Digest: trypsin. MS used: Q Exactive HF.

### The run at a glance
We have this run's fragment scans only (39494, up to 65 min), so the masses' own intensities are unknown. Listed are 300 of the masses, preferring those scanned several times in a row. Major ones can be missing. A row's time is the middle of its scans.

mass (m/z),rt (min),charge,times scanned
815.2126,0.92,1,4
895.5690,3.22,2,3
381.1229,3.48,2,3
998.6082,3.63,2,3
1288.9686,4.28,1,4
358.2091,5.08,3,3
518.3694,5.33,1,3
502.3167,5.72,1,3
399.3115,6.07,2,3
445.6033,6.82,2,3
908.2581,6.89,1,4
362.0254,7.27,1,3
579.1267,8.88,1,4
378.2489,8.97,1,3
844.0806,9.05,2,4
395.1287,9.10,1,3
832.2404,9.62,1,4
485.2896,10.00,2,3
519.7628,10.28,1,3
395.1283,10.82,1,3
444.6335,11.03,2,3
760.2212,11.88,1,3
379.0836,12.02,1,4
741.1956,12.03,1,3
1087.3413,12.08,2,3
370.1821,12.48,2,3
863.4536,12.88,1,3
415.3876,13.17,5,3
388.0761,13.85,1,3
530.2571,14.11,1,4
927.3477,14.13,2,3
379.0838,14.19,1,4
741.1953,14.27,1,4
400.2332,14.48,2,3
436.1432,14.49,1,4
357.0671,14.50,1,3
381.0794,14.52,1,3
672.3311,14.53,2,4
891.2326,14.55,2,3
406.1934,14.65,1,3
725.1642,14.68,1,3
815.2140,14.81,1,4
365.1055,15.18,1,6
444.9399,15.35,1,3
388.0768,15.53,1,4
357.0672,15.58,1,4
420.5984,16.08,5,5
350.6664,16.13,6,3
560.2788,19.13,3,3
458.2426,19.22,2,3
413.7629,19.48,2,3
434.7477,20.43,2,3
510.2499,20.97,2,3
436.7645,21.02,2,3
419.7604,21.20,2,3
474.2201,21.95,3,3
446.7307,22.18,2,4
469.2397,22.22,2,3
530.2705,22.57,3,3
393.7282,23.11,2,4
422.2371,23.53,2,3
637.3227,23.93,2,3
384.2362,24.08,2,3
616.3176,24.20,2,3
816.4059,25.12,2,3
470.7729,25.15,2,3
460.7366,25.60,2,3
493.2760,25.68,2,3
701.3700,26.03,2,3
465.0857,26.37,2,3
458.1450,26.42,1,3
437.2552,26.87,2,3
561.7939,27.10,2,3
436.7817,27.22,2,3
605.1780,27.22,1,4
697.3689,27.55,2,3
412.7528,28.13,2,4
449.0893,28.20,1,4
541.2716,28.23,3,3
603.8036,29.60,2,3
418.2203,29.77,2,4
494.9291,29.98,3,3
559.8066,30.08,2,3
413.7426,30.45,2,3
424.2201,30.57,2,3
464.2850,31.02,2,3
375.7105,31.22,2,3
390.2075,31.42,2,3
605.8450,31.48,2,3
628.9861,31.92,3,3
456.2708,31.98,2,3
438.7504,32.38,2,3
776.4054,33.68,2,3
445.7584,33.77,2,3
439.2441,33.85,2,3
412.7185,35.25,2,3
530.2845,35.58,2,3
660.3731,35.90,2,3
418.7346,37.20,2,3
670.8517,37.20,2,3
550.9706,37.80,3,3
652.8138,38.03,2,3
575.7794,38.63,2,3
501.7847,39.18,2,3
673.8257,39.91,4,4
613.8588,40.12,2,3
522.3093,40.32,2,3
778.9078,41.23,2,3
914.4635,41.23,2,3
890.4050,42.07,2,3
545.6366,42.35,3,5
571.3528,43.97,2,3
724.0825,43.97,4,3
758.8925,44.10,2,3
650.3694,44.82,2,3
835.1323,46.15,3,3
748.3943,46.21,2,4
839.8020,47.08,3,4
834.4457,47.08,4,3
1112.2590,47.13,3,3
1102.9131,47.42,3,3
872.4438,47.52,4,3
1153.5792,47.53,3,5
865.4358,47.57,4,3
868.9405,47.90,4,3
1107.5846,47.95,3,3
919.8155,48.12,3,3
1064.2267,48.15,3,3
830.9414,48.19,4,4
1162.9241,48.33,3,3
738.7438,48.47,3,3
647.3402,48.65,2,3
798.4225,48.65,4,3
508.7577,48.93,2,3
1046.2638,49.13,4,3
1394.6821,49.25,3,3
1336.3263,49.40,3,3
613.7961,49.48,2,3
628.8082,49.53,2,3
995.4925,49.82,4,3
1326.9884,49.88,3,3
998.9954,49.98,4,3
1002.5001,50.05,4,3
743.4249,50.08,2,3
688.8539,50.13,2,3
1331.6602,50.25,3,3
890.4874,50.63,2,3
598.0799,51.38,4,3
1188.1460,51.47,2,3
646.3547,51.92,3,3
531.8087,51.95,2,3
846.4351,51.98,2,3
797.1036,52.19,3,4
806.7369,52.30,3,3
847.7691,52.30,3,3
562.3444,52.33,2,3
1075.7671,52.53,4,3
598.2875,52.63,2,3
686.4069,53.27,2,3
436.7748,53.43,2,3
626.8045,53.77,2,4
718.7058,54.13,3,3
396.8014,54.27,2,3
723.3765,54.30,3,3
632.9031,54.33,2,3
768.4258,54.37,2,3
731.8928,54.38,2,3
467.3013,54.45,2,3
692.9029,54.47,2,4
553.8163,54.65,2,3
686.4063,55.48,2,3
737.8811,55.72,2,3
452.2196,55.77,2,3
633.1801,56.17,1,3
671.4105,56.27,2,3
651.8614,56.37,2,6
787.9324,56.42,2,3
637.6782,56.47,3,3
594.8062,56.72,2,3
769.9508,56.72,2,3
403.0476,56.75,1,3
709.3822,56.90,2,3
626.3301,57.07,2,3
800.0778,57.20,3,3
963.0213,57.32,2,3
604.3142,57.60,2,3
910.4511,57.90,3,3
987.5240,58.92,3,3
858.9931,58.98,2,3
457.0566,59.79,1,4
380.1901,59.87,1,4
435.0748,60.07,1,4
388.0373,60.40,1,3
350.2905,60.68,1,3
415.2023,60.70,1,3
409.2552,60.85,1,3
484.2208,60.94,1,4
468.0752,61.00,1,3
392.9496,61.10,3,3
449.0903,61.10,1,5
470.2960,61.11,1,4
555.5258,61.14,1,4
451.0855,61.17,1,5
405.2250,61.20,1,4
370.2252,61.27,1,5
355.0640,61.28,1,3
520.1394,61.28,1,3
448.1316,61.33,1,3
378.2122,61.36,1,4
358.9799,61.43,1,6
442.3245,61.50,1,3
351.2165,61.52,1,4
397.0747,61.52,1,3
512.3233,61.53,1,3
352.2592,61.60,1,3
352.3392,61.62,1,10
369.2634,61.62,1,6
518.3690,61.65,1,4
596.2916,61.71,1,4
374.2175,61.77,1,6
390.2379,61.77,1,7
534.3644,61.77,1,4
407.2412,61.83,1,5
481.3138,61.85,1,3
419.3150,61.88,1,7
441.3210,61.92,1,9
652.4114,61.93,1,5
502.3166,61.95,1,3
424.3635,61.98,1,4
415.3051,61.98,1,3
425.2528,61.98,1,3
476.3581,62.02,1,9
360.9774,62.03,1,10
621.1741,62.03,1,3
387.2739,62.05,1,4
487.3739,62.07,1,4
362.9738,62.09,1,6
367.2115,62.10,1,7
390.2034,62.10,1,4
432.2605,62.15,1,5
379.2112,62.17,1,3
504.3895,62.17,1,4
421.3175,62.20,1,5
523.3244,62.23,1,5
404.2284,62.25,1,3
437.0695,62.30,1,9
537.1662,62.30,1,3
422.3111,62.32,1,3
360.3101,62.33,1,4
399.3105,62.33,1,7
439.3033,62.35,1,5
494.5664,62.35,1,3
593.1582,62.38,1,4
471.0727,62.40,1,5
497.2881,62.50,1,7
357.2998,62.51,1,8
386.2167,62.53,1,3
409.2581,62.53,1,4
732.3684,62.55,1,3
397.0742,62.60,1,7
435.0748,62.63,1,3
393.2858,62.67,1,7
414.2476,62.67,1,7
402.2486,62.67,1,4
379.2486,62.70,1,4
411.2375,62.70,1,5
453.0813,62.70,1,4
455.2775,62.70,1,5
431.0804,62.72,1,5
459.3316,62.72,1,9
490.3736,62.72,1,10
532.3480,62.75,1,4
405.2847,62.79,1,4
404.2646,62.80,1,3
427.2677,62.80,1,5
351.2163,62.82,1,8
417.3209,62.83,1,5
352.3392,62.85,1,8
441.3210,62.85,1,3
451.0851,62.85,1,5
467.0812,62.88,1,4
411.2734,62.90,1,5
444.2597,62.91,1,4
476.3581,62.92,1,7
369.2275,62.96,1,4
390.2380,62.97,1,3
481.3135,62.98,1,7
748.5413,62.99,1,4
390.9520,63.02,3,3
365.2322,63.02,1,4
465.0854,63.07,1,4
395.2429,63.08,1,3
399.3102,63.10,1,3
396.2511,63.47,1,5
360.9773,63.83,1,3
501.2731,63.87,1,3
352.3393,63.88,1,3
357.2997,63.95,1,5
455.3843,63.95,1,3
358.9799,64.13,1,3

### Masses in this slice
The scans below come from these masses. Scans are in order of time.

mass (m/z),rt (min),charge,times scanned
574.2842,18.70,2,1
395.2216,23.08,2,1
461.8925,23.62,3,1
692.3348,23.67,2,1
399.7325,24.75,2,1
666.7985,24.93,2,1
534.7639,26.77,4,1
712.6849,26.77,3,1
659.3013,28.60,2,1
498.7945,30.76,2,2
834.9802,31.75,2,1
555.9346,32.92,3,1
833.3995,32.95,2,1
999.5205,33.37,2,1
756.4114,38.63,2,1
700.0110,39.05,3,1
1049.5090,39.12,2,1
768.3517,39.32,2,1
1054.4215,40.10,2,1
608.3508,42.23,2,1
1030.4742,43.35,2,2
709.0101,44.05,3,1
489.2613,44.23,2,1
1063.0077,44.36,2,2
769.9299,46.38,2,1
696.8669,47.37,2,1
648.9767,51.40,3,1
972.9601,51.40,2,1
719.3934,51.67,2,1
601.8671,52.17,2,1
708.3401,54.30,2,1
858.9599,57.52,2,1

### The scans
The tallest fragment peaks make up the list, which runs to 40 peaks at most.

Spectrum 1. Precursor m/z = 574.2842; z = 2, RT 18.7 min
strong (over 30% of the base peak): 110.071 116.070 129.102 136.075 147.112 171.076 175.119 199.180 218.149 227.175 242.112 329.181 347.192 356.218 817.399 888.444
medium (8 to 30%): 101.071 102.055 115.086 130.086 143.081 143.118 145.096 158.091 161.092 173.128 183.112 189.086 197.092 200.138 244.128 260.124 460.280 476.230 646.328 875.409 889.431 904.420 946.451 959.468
Candidates:
- STAAGNAVEEAK	0.99
Ions assigned: 129.102 -> y1-H2O, 218.149 -> y2, 171.076 -> b2-H2O, 329.181 -> y3-H2O, 242.112 -> b3-H2O, 147.112 -> y1, 347.192 -> y3, 817.399 -> y8, 888.444 -> y9, 143.081 -> int AA, 476.230 -> y4, 161.092 -> a2, 189.086 -> b2, 959.468 -> y10, 130.086 -> y1-NH3, 115.086 -> int AA-CO, 102.055 -> imm. E, 646.328 -> y6, 260.124 -> b3, 244.128 -> int TAA, 200.138 -> y2-H2O

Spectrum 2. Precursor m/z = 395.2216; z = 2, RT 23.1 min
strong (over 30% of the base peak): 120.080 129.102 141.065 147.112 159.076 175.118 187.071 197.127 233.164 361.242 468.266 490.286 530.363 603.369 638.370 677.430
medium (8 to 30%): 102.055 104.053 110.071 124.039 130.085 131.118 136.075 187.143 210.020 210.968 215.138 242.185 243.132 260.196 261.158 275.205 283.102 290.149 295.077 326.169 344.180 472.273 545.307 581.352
Candidates:
- GEIETLK	0.90
Ions assigned: 129.102 -> y1-H2O, 159.076 -> a2, 603.369 -> y5, 147.112 -> y1, 490.286 -> y4, 187.071 -> b2, 361.242 -> y3, 102.055 -> imm. E, 472.273 -> y4-H2O, 260.196 -> y2, 130.085 -> y1-NH3, 344.180 -> int IET, 326.169 -> int IET-H2O, 242.185 -> y2-H2O

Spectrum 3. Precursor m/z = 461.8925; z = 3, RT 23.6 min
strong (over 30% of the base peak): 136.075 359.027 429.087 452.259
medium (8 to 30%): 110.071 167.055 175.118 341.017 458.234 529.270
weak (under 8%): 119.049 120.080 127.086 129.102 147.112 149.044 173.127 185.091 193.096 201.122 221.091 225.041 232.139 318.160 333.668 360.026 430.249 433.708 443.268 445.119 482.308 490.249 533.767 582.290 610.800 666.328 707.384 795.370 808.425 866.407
Candidates:
- YGPSLAEHAPEGR	0.99
Ions assigned: 136.075 -> imm. Y, 458.234 -> y4, 529.270 -> y5, 175.118 -> y1, 110.071 -> imm. H, 533.767 -> y10^2, 666.328 -> y6, 232.139 -> y2, 866.407 -> y8, 795.370 -> y7, 333.668 -> y6^2, 610.800 -> y12^2, 433.708 -> y8^2, 490.249 -> y9^2, 582.290 -> y11^2, 193.096 -> a2, 221.091 -> b2

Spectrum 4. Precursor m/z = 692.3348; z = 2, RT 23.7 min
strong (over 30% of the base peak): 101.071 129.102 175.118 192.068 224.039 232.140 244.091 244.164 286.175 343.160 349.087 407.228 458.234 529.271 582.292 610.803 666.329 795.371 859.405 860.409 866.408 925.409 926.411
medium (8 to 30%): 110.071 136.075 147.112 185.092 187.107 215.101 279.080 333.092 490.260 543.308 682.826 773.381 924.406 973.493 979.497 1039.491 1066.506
The same neutral mass as scan 3, in a different charge state and at about the same time. The peaks in common include scan 3's y2, y4, y5, y6, y7, y8, y11^2 and y12^2.
Candidates:
- YGPSLAEHAPEGR	0.99
Ions assigned: 866.408 -> y8, 666.329 -> y6, 458.234 -> y4, 582.292 -> y11^2, 175.118 -> y1, 529.271 -> y5, 610.803 -> y12^2, 795.371 -> y7, 232.140 -> y2, 136.075 -> imm. Y, 110.071 -> imm. H, 979.497 -> y9

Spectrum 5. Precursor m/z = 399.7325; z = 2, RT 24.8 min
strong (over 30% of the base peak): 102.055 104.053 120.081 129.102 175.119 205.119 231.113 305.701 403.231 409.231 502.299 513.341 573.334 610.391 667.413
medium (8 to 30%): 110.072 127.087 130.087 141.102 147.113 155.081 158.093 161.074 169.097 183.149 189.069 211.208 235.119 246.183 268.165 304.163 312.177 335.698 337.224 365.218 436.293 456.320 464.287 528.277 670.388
Candidates:
- MGPGPIVK	0.99
Ions assigned: 104.053 -> imm. M, 667.413 -> y7, 513.341 -> y5, 305.701 -> y6^2, 610.391 -> y6, 129.102 -> y1-H2O, 147.113 -> y1, 365.218 -> int PGPI, 456.320 -> y4, 246.183 -> y2, 130.087 -> y1-NH3, 189.069 -> b2, 268.165 -> int GPI, 161.074 -> a2, 464.287 -> int PGPIV
Probable second peptide in the scan: NKDGIPAVVER, charge 3, m/z 399.89; its peaks: 175.119 -> y1, 304.163 -> y2, 403.231 -> y3, 502.299 -> y4, 528.277 -> b5, 573.334 -> y5, 670.388 -> y6

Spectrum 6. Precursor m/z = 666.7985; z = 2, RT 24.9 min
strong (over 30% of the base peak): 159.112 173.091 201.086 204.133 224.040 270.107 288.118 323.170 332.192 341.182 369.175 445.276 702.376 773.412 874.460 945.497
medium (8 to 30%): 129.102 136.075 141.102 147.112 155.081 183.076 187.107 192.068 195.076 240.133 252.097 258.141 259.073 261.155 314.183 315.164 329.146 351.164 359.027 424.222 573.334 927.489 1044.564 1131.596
Candidates:
- EM[Oxidation]YGNANLYNK	0.90
Ions assigned: 129.102 -> y1-H2O, 136.075 -> imm. Y, 259.073 -> b2-H2O, 147.112 -> y1, 261.155 -> y2, 424.222 -> y3
Probable second peptide in the scan: EASVATAEQLQGK, charge 2, m/z 666.35; its peaks: 201.086 -> b2, 204.133 -> y2, 288.118 -> b3, 332.192 -> y3, 445.276 -> y4, 573.334 -> y5, 702.376 -> y6, 773.412 -> y7, 874.460 -> y8, 945.497 -> y9, 1044.564 -> y10, 1131.596 -> y11

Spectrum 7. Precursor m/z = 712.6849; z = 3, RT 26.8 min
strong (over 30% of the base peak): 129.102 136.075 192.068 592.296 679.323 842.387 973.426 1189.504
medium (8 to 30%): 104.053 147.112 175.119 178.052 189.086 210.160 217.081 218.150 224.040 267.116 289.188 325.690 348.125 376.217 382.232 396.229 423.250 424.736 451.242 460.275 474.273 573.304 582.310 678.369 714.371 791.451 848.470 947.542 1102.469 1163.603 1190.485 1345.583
Candidates:
- AKNHQVIGVSEMYSSESAAK	0.99
Ions assigned: 842.387 -> y8, 679.323 -> y7, 973.426 -> y9, 129.102 -> y1-H2O, 136.075 -> imm. Y, 1189.504 -> y11, 592.296 -> y6, 217.081 -> int SE, 376.217 -> y4, 474.273 -> b9^2, 947.542 -> b9, 848.470 -> b8, 678.369 -> b6, 791.451 -> b7, 582.310 -> b11^2, 424.736 -> b8^2, 1163.603 -> b11, 104.053 -> imm. M, 147.112 -> y1, 396.229 -> b7^2, 1345.583 -> y13, 573.304 -> b11-H2O^2, 218.150 -> y2, 1102.469 -> y10, 189.086 -> int SE-CO, 451.242 -> b4, 289.188 -> y3

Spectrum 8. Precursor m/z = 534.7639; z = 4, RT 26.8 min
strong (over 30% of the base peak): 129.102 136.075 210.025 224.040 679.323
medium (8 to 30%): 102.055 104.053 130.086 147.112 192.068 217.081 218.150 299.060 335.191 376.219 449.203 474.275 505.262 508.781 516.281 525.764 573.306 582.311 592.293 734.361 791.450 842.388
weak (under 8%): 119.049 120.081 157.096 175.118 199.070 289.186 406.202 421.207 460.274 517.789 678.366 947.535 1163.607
The same neutral mass as scan 7, in a different charge state and at about the same time. The peaks in common include that scan's b11^2, y1, y2, y3, y4, y6, y7 and y8.
Candidates:
- AKNHQVIGVSEMYSSESAAK	0.99
Ions assigned: 136.075 -> imm. Y, 679.323 -> y7, 129.102 -> y1-H2O, 592.293 -> y6, 104.053 -> imm. M, 147.112 -> y1, 582.311 -> b11^2, 842.388 -> y8, 376.219 -> y4, 217.081 -> int SE, 474.275 -> b9^2, 130.086 -> y1-NH3, 508.781 -> b10-H2O^2, 218.150 -> y2, 505.262 -> y5, 102.055 -> imm. E, 573.306 -> b11-H2O^2, 791.450 -> b7, 678.366 -> b6, 947.535 -> b9, 517.789 -> b10^2, 199.070 -> int SE-H2O, 289.186 -> y3, 157.096 -> int GV, 1163.607 -> b11

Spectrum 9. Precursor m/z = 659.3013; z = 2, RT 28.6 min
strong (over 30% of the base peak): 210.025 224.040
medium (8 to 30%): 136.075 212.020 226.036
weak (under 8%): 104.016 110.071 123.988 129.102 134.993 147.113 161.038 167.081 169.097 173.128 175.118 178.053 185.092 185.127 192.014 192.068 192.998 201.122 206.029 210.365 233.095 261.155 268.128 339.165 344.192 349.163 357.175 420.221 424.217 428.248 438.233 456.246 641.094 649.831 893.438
Candidates:
- EMYGNANLYNK picked at isotope +1	0.60
Ions assigned: 136.075 -> imm. Y, 129.102 -> y1-H2O, 233.095 -> a2, 147.113 -> y1, 261.155 -> y2, 893.438 -> y8, 424.217 -> y3

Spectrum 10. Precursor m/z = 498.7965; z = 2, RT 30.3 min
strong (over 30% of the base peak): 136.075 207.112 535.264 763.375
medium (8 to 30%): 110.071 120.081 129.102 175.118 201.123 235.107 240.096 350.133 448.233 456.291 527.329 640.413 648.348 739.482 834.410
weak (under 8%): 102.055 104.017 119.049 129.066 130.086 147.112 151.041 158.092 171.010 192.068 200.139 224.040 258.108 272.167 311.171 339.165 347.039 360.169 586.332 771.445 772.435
Candidates:
- EQVLAPAIR	0.99
Ions assigned: 175.118 -> y1, 640.413 -> y6, 456.291 -> y4, 527.329 -> y5, 240.096 -> b2-H2O, 739.482 -> y7, 339.165 -> b3-H2O, 258.108 -> b2, 102.055 -> a1, 158.092 -> y1-NH3

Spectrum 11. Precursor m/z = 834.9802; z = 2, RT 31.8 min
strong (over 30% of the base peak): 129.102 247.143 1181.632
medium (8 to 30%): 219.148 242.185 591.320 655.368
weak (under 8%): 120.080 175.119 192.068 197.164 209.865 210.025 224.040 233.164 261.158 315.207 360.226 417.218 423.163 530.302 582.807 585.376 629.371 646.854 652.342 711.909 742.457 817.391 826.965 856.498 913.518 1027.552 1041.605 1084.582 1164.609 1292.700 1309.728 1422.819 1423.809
Candidates:
- VFIKPGNGNIVINQR	0.99
Ions assigned: 1181.632 -> y11, 247.143 -> b2, 242.185 -> int IK, 219.148 -> a2, 655.368 -> y12^2, 591.320 -> y11^2, 1309.728 -> y12, 120.080 -> imm. F, 360.226 -> b3, 1164.609 -> y11-NH3, 1084.582 -> y10, 629.371 -> y5, 175.119 -> y1, 530.302 -> y4, 646.854 -> y12-NH3^2, 913.518 -> y8, 417.218 -> y3, 1027.552 -> y9, 582.807 -> y11-NH3^2, 711.909 -> y13^2, 742.457 -> y6, 261.158 -> int FI, 1422.819 -> y13, 233.164 -> int FI-CO, 585.376 -> b5, 1292.700 -> y12-NH3, 856.498 -> y7

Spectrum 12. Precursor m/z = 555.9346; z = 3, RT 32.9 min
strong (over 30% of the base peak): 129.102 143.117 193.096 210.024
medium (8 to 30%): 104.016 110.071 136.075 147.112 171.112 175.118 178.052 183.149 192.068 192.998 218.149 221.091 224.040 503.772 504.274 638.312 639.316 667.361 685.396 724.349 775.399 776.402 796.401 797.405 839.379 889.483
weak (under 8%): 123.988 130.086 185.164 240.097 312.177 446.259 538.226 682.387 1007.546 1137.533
Candidates:
- GIDDKGQIDYDDLAK	0.99
Ions assigned: 143.117 -> a2, 129.102 -> y1-H2O, 136.075 -> imm. Y, 218.149 -> y2, 147.112 -> y1, 171.112 -> b2, 839.379 -> y7, 724.349 -> y6, 130.086 -> y1-NH3, 446.259 -> y4, 1137.533 -> y10

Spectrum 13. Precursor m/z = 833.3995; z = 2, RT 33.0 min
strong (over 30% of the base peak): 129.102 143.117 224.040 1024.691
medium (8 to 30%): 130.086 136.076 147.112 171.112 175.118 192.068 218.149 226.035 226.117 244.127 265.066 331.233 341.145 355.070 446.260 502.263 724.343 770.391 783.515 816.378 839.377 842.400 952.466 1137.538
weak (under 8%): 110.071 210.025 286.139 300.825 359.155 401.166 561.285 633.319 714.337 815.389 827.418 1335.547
Same neutral mass as scan 12, in a different charge state and at about the same time. Recurring here: that scan's b2, y1, y2, y4, y6, y7 and y10.
Candidates:
- GIDDKGQIDYDDLAK	0.99
Ions assigned: 129.102 -> y1-H2O, 143.117 -> a2, 1137.538 -> y10, 218.149 -> y2, 147.112 -> y1, 171.112 -> b2, 130.086 -> y1-NH3, 839.377 -> y7, 331.233 -> y3, 446.260 -> y4, 724.343 -> y6, 136.076 -> imm. Y, 952.466 -> y8, 633.319 -> y11^2, 714.337 -> b7, 359.155 -> int DDK, 827.418 -> b8, 401.166 -> b4, 561.285 -> y5, 286.139 -> b3

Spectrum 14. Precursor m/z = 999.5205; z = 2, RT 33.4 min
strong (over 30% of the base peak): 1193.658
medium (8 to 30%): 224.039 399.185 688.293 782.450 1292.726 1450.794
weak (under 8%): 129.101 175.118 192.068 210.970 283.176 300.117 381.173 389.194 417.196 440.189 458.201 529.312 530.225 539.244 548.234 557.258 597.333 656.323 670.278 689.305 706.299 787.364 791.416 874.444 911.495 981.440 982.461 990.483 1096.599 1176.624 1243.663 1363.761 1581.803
Candidates:
- ETSVMSAVPGKEPGVSGPLR	0.99
Ions assigned: 1193.658 -> y12, 782.450 -> y8, 1292.726 -> y13, 399.185 -> b4-H2O, 688.293 -> b7-H2O, 1450.794 -> y15, 597.333 -> y12^2, 300.117 -> b3-H2O, 1363.761 -> y14, 911.495 -> y9, 530.225 -> b5-H2O, 417.196 -> b4, 1096.599 -> y11, 706.299 -> b7, 1176.624 -> y12-NH3, 529.312 -> y5, 175.118 -> y1, 548.234 -> b5, 283.176 -> int PGK, 791.416 -> y16^2, 787.364 -> b8-H2O

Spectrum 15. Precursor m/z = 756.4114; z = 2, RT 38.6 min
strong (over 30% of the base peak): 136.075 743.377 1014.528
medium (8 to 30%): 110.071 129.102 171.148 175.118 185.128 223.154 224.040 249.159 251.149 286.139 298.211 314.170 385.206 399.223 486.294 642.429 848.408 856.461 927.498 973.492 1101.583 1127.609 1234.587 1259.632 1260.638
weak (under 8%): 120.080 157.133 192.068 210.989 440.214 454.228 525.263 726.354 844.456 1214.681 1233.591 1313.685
Candidates:
- VVDALSALPGANQTR	0.99
Ions assigned: 743.377 -> y7, 1014.528 -> y10, 856.461 -> y8, 927.498 -> y9, 314.170 -> b3, 175.118 -> y1, 385.206 -> b4, 1127.609 -> y11, 171.148 -> a2, 286.139 -> int VDA, 399.223 -> int VDAL, 726.354 -> y7-NH3, 1313.685 -> y13

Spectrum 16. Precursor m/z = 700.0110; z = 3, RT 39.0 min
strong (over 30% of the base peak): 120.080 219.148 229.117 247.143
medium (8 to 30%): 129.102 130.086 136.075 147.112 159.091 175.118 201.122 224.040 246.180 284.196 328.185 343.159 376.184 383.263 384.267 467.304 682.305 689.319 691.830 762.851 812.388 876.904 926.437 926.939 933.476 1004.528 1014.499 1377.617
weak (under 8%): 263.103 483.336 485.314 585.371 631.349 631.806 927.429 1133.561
Candidates:
- VFVEVFDEEAC[+71.0371]KQEQVK	0.90
Ions assigned: 219.148 -> a2, 120.080 -> imm. F, 247.143 -> b2, 229.117 -> int VE, 762.851 -> y12^2, 201.122 -> int VE-CO, 129.102 -> y1-H2O, 147.112 -> y1, 876.904 -> y14^2, 812.388 -> y13^2, 926.939 -> b15^2, 1004.528 -> y8, 689.319 -> y11^2, 926.437 -> y15^2, 130.086 -> y1-NH3, 933.476 -> y7, 376.184 -> int FVE, 328.185 -> int VEV, 1377.617 -> y11, 246.180 -> y2, 1133.561 -> y9, 631.806 -> y10^2, 263.103 -> int FD, 631.349 -> y5

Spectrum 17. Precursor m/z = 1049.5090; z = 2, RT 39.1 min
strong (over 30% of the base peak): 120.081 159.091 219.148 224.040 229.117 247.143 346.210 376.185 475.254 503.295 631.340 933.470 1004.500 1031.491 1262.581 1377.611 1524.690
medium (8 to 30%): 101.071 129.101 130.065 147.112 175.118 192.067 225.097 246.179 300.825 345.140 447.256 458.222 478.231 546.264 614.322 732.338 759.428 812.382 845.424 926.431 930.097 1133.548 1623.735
The same neutral mass as scan 16, at another charge and at about the same time. The peaks in common include scan 16's y1, y2, y5, y7, y9, y11, y13^2 and y15^2.
Candidates:
- VFVEVFDEEAC[+71.0371]KQEQVK	0.90
Ions assigned: 247.143 -> b2, 475.254 -> b4, 219.148 -> a2, 1524.690 -> y12, 229.117 -> int VE, 346.210 -> b3, 1377.611 -> y11, 120.081 -> imm. F, 376.185 -> int FVE, 933.470 -> y7, 631.340 -> y5, 1004.500 -> y8, 1262.581 -> y10, 129.101 -> y1-H2O, 147.112 -> y1, 614.322 -> y5-NH3, 759.428 -> y6, 447.256 -> a4, 1623.735 -> y13, 1133.548 -> y9, 246.179 -> y2, 101.071 -> imm. Q, 926.431 -> y15^2, 812.382 -> y13^2

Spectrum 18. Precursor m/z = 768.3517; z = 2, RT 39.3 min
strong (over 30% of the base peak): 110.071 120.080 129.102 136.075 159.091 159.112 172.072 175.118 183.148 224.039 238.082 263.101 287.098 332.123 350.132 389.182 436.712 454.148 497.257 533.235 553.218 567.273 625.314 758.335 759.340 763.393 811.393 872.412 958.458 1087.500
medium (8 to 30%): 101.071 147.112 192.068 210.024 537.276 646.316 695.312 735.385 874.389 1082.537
Candidates:
- FDSVEFWQGGAHR	0.99
Ions assigned: 120.080 -> imm. F, 958.458 -> y8, 1087.500 -> y9, 811.393 -> y7, 175.118 -> y1, 159.091 -> imm. W, 110.071 -> imm. H, 497.257 -> y5, 625.314 -> y6, 263.101 -> b2, 332.123 -> b3-H2O, 350.132 -> b3, 759.340 -> precursor-H2O^2, 101.071 -> imm. Q

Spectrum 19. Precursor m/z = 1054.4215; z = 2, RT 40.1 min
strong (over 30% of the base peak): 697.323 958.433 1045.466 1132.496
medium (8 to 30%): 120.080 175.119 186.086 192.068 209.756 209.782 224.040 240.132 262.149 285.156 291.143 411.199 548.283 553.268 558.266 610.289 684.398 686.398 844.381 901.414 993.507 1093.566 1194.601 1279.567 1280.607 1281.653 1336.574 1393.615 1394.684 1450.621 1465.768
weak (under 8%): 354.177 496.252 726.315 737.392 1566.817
Candidates: unknown

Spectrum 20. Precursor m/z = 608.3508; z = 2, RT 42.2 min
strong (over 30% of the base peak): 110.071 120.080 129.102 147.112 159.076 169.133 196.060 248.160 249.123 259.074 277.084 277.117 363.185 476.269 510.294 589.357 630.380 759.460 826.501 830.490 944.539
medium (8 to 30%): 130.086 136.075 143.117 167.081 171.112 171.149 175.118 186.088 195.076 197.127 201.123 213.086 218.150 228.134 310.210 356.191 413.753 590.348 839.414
Candidates:
- TGINAGILLDTK	0.99
Ions assigned: 759.460 -> y7, 248.160 -> y2, 944.539 -> y9, 129.102 -> y1-H2O, 589.357 -> y5, 476.269 -> y4, 830.490 -> y8, 147.112 -> y1, 363.185 -> y3, 159.076 -> b2, 130.086 -> y1-NH3, 356.191 -> int GINA

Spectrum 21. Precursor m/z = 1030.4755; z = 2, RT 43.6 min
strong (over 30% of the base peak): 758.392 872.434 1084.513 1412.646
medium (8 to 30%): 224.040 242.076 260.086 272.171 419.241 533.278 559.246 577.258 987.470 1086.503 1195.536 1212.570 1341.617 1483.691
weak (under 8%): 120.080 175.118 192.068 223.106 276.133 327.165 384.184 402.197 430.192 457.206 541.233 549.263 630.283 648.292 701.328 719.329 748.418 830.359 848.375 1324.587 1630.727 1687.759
Candidates:
- N[Deamidated]GSLGFAAEQPDNPQNFPR	0.99
Ions assigned: 1084.513 -> y9, 872.434 -> y7, 758.392 -> y6, 1412.646 -> y12, 1483.691 -> y13, 1212.570 -> y10, 272.171 -> y2, 1341.617 -> y11, 1195.536 -> y10-NH3, 419.241 -> y3, 242.076 -> b3-H2O, 533.278 -> y4, 577.258 -> b6, 260.086 -> b3, 987.470 -> y8, 559.246 -> b6-H2O, 276.133 -> int GFA, 175.118 -> y1, 120.080 -> imm. F, 719.329 -> b8, 630.283 -> b7-H2O, 648.292 -> b7, 430.192 -> b5, 1324.587 -> y11-NH3, 549.263 -> a6, 848.375 -> b9, 402.197 -> a5, 701.328 -> b8-H2O, 830.359 -> b9-H2O, 1687.759 -> y15

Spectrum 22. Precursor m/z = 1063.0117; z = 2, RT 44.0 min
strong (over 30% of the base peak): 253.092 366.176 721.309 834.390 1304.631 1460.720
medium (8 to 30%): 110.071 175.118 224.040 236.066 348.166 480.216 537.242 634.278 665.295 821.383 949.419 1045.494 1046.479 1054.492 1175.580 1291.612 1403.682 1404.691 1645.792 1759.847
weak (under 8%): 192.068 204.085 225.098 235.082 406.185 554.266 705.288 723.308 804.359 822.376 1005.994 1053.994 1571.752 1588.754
Candidates:
- DHLNGQGVEIIDISPMGC[+71.0371]R	0.90
Ions assigned: 253.092 -> b2, 366.176 -> b3, 721.309 -> y6, 834.390 -> y7, 1304.631 -> y11, 1460.720 -> y13, 949.419 -> y8, 634.278 -> y5, 1054.492 -> precursor-NH3^2, 665.295 -> b6, 480.216 -> b4, 1175.580 -> y10, 1759.847 -> y16, 1645.792 -> y15, 821.383 -> b8, 1045.494 -> b10-H2O, 537.242 -> b5, 1404.691 -> b13, 110.071 -> imm. H, 1046.479 -> b10-NH3, 1403.682 -> y12, 348.166 -> b3-H2O, 175.118 -> y1, 1291.612 -> b12, 1053.994 -> precursor-H2O^2, 225.098 -> a2, 406.185 -> y3, 1588.754 -> y14, 705.288 -> b7-NH3, 235.082 -> b2-H2O, 804.359 -> b8-NH3, 1571.752 -> b15-NH3

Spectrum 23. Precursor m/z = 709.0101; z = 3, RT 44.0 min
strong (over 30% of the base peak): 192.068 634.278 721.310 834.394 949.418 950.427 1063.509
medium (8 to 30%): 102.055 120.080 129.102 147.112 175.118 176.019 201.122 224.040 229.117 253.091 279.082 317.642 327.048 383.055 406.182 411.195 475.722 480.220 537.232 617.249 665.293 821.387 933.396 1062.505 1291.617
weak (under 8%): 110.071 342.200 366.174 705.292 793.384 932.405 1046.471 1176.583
The same neutral mass as scan 22, in a different charge state and at about the same time. Recurring here: that scan's b8, b12, y1, y3, y5, y6, y7 and y8.
Candidates:
- DHLNGQGVEIIDISPMGC[+71.0371]R	0.90
Ions assigned: 950.427 -> b9, 634.278 -> y5, 721.310 -> y6, 949.418 -> y8, 1063.509 -> b10, 834.394 -> y7, 821.387 -> b8, 1062.505 -> y9, 317.642 -> y5^2, 175.118 -> y1, 933.396 -> b9-NH3, 665.293 -> b6, 201.122 -> int IS, 1291.617 -> b12, 537.232 -> b5, 102.055 -> imm. E, 229.117 -> int VE, 253.091 -> b2, 406.182 -> y3, 411.195 -> b8^2, 475.722 -> b9^2, 480.220 -> b4, 617.249 -> y5-NH3, 366.174 -> b3, 342.200 -> int VEI, 1176.583 -> b11, 1046.471 -> b10-NH3, 705.292 -> b7-NH3, 932.405 -> b9-H2O, 110.071 -> imm. H

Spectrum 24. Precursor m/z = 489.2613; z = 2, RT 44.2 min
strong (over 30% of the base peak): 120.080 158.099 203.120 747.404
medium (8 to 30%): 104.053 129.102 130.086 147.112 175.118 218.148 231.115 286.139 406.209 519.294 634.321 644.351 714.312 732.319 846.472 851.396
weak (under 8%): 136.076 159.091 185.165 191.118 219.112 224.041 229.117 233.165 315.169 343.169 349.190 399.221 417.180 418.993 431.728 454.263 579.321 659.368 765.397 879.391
Candidates:
- MVIDLGMAK	0.99
Ions assigned: 203.120 -> a2, 747.404 -> y7, 519.294 -> y5, 104.053 -> imm. M, 634.321 -> y6, 129.102 -> y1-H2O, 147.112 -> y1, 406.209 -> y4, 218.148 -> y2, 231.115 -> b2, 846.472 -> y8, 286.139 -> int DLG, 130.086 -> y1-NH3, 399.221 -> int IDLG, 349.190 -> y3, 417.180 -> int DLGM, 229.117 -> int ID

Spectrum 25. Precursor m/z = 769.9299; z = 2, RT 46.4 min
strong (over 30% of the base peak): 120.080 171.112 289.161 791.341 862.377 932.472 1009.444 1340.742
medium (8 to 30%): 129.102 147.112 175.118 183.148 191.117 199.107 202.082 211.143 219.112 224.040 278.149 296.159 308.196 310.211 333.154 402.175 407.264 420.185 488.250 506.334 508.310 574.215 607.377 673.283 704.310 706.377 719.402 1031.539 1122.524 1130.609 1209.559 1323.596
Candidates:
- TPPIVVPETMDVIK	0.99
Ions assigned: 932.472 -> y8, 171.112 -> a2, 1340.742 -> y12, 199.107 -> b2, 719.402 -> y13^2, 310.211 -> int PIV, 673.283 -> int PETMDV, 1031.539 -> y9, 1130.609 -> y10, 574.215 -> int PETMD, 296.159 -> b3, 506.334 -> int PPIVV, 147.112 -> y1, 508.310 -> b5, 407.264 -> int PPIV, 129.102 -> y1-H2O, 607.377 -> b6, 278.149 -> b3-H2O, 308.196 -> int PPI, 706.377 -> y6

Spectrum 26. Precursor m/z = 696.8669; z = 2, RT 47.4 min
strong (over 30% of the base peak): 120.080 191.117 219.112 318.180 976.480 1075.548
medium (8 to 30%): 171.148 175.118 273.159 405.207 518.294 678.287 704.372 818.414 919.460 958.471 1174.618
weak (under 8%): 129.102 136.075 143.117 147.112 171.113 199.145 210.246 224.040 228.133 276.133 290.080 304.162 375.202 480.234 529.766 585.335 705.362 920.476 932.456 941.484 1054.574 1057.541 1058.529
Candidates:
- FAVVGTNWITER	0.99
Ions assigned: 976.480 -> y8, 219.112 -> b2, 1075.548 -> y9, 120.080 -> imm. F, 318.180 -> b3, 191.117 -> a2, 175.118 -> y1, 1174.618 -> y10, 171.148 -> int VV-CO, 919.460 -> y7, 405.207 -> y3, 818.414 -> y6, 704.372 -> y5, 958.471 -> y8-H2O, 518.294 -> y4, 199.145 -> int VV, 1057.541 -> y9-H2O, 143.117 -> int AV-CO, 304.162 -> y2, 171.113 -> int AV, 529.766 -> y9-NH3^2, 480.234 -> y8-NH3^2, 1058.529 -> y9-NH3

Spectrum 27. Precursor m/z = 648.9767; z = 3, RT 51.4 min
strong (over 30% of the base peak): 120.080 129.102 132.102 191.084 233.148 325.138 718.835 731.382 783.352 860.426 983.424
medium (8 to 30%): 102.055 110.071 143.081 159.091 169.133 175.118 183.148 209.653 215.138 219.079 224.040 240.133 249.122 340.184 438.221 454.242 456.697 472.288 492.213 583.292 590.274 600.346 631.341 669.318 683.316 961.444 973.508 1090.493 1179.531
Candidates:
- SMEKPSDHAPVWAEFTL	0.99
Ions assigned: 120.080 -> imm. F, 233.148 -> y2, 718.835 -> b13^2, 783.352 -> b14^2, 132.102 -> y1, 191.084 -> a2, 983.424 -> b9, 159.091 -> imm. W, 219.079 -> b2, 590.274 -> b11^2, 683.316 -> b12^2, 492.213 -> b9^2, 249.122 -> int FT, 110.071 -> imm. H, 1179.531 -> b11, 454.242 -> int APVW, 456.697 -> b8^2, 215.138 -> y2-H2O, 102.055 -> imm. E

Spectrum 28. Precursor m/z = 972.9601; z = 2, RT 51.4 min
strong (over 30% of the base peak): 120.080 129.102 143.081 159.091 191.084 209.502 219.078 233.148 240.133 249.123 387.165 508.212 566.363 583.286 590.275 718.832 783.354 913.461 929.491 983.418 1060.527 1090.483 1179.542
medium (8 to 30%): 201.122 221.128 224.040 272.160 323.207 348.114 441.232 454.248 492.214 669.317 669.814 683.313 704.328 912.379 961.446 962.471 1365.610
The same neutral mass as scan 27, in a different charge state and at about the same time. Recurring here: scan 27's b9, b9^2, b11, b11^2, b12^2, b13^2, b14^2 and y2.
Candidates:
- SMEKPSDHAPVWAEFTL	0.99
Ions assigned: 983.418 -> b9, 783.354 -> b14^2, 718.832 -> b13^2, 233.148 -> y2, 219.078 -> b2, 249.123 -> int FT, 191.084 -> a2, 120.080 -> imm. F, 1179.542 -> b11, 590.275 -> b11^2, 508.212 -> int PSDHA, 159.091 -> imm. W, 583.286 -> int PVWAE, 387.165 -> int WAE, 221.128 -> int FT-CO, 683.313 -> b12^2, 1365.610 -> b12, 912.379 -> b8, 492.214 -> b9^2

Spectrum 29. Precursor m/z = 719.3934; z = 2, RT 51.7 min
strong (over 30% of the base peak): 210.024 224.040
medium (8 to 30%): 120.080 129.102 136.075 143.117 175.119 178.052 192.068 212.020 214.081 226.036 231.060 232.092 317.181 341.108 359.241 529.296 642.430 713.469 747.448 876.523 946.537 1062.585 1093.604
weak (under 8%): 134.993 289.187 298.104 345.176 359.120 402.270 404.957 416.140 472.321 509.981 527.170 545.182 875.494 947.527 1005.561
Candidates:
- SSGIFAQTLMLAAK	0.99
Ions assigned: 214.081 -> b3-H2O, 1093.604 -> y10, 317.181 -> a4, 232.092 -> b3, 120.080 -> imm. F, 946.537 -> y9, 129.102 -> y1-H2O, 747.448 -> y7, 875.494 -> y8, 402.270 -> y4, 345.176 -> b4, 289.187 -> y3

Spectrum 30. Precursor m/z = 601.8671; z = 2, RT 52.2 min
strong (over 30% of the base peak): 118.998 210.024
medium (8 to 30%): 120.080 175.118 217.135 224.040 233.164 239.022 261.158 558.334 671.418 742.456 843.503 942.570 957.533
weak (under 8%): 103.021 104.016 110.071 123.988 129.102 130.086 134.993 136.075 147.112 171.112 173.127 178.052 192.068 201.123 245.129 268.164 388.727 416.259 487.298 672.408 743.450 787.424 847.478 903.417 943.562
Candidates:
- LFVTALAAAVAR	0.99
Ions assigned: 843.503 -> y9, 120.080 -> imm. F, 233.164 -> a2, 261.158 -> b2, 942.570 -> y10, 558.334 -> y6, 671.418 -> y7, 742.456 -> y8, 175.118 -> y1, 487.298 -> y5, 416.259 -> y4

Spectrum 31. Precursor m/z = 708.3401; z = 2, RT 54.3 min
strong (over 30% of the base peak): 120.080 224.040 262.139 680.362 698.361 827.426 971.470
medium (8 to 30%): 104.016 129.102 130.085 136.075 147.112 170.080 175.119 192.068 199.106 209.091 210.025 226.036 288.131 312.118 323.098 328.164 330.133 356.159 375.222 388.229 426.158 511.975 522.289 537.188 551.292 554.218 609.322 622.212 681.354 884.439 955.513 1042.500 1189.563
Candidates:
- EPFASWFYNVR	0.99
Ions assigned: 120.080 -> imm. F, 971.470 -> y7, 698.361 -> y5, 884.439 -> y6, 175.119 -> y1, 1042.500 -> y8, 551.292 -> y4, 209.091 -> b2-H2O, 136.075 -> imm. Y, 199.106 -> a2, 388.229 -> y3, 356.159 -> b3-H2O

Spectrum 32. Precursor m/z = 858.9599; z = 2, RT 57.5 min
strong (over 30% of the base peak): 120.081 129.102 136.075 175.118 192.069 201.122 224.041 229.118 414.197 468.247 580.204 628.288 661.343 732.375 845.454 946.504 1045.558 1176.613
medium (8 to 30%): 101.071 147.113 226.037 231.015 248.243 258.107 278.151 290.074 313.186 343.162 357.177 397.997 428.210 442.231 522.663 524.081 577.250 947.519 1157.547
Candidates:
- VEQALMVTIAGVAAGMR	0.99
Ions assigned: 946.504 -> y10, 732.375 -> y8, 1176.613 -> y12, 661.343 -> y7, 845.454 -> y9, 201.122 -> a2, 175.118 -> y1, 229.118 -> b2, 428.210 -> b4, 357.177 -> b3, 101.071 -> imm. Q, 313.186 -> int QAL

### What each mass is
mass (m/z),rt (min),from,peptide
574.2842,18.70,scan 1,STAAGNAVEEAK
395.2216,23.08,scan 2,GEIETLK
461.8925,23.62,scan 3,YGPSLAEHAPEGR
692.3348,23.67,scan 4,YGPSLAEHAPEGR
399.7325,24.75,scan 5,MGPGPIVK
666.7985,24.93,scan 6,EM[Oxidation]YGNANLYNK
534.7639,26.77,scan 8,AKNHQVIGVSEMYSSESAAK
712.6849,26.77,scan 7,AKNHQVIGVSEMYSSESAAK
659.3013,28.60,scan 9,EMYGNANLYNK picked at isotope +1 (uncertain)
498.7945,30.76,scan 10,EQVLAPAIR
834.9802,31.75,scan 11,VFIKPGNGNIVINQR
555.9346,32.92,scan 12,GIDDKGQIDYDDLAK
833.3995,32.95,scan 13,GIDDKGQIDYDDLAK
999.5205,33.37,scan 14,ETSVMSAVPGKEPGVSGPLR
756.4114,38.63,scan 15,VVDALSALPGANQTR
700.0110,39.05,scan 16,VFVEVFDEEAC[+71.0371]KQEQVK
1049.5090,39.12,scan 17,VFVEVFDEEAC[+71.0371]KQEQVK
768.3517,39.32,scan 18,FDSVEFWQGGAHR
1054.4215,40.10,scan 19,unknown
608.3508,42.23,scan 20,TGINAGILLDTK
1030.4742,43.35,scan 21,N[Deamidated]GSLGFAAEQPDNPQNFPR
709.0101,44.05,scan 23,DHLNGQGVEIIDISPMGC[+71.0371]R
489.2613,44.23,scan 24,MVIDLGMAK
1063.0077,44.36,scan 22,DHLNGQGVEIIDISPMGC[+71.0371]R
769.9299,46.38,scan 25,TPPIVVPETMDVIK
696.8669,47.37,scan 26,FAVVGTNWITER
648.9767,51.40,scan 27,SMEKPSDHAPVWAEFTL
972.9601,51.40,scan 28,SMEKPSDHAPVWAEFTL
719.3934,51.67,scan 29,SSGIFAQTLMLAAK
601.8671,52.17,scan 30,LFVTALAAAVAR
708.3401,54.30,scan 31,EPFASWFYNVR
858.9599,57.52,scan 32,VEQALMVTIAGVAAGMR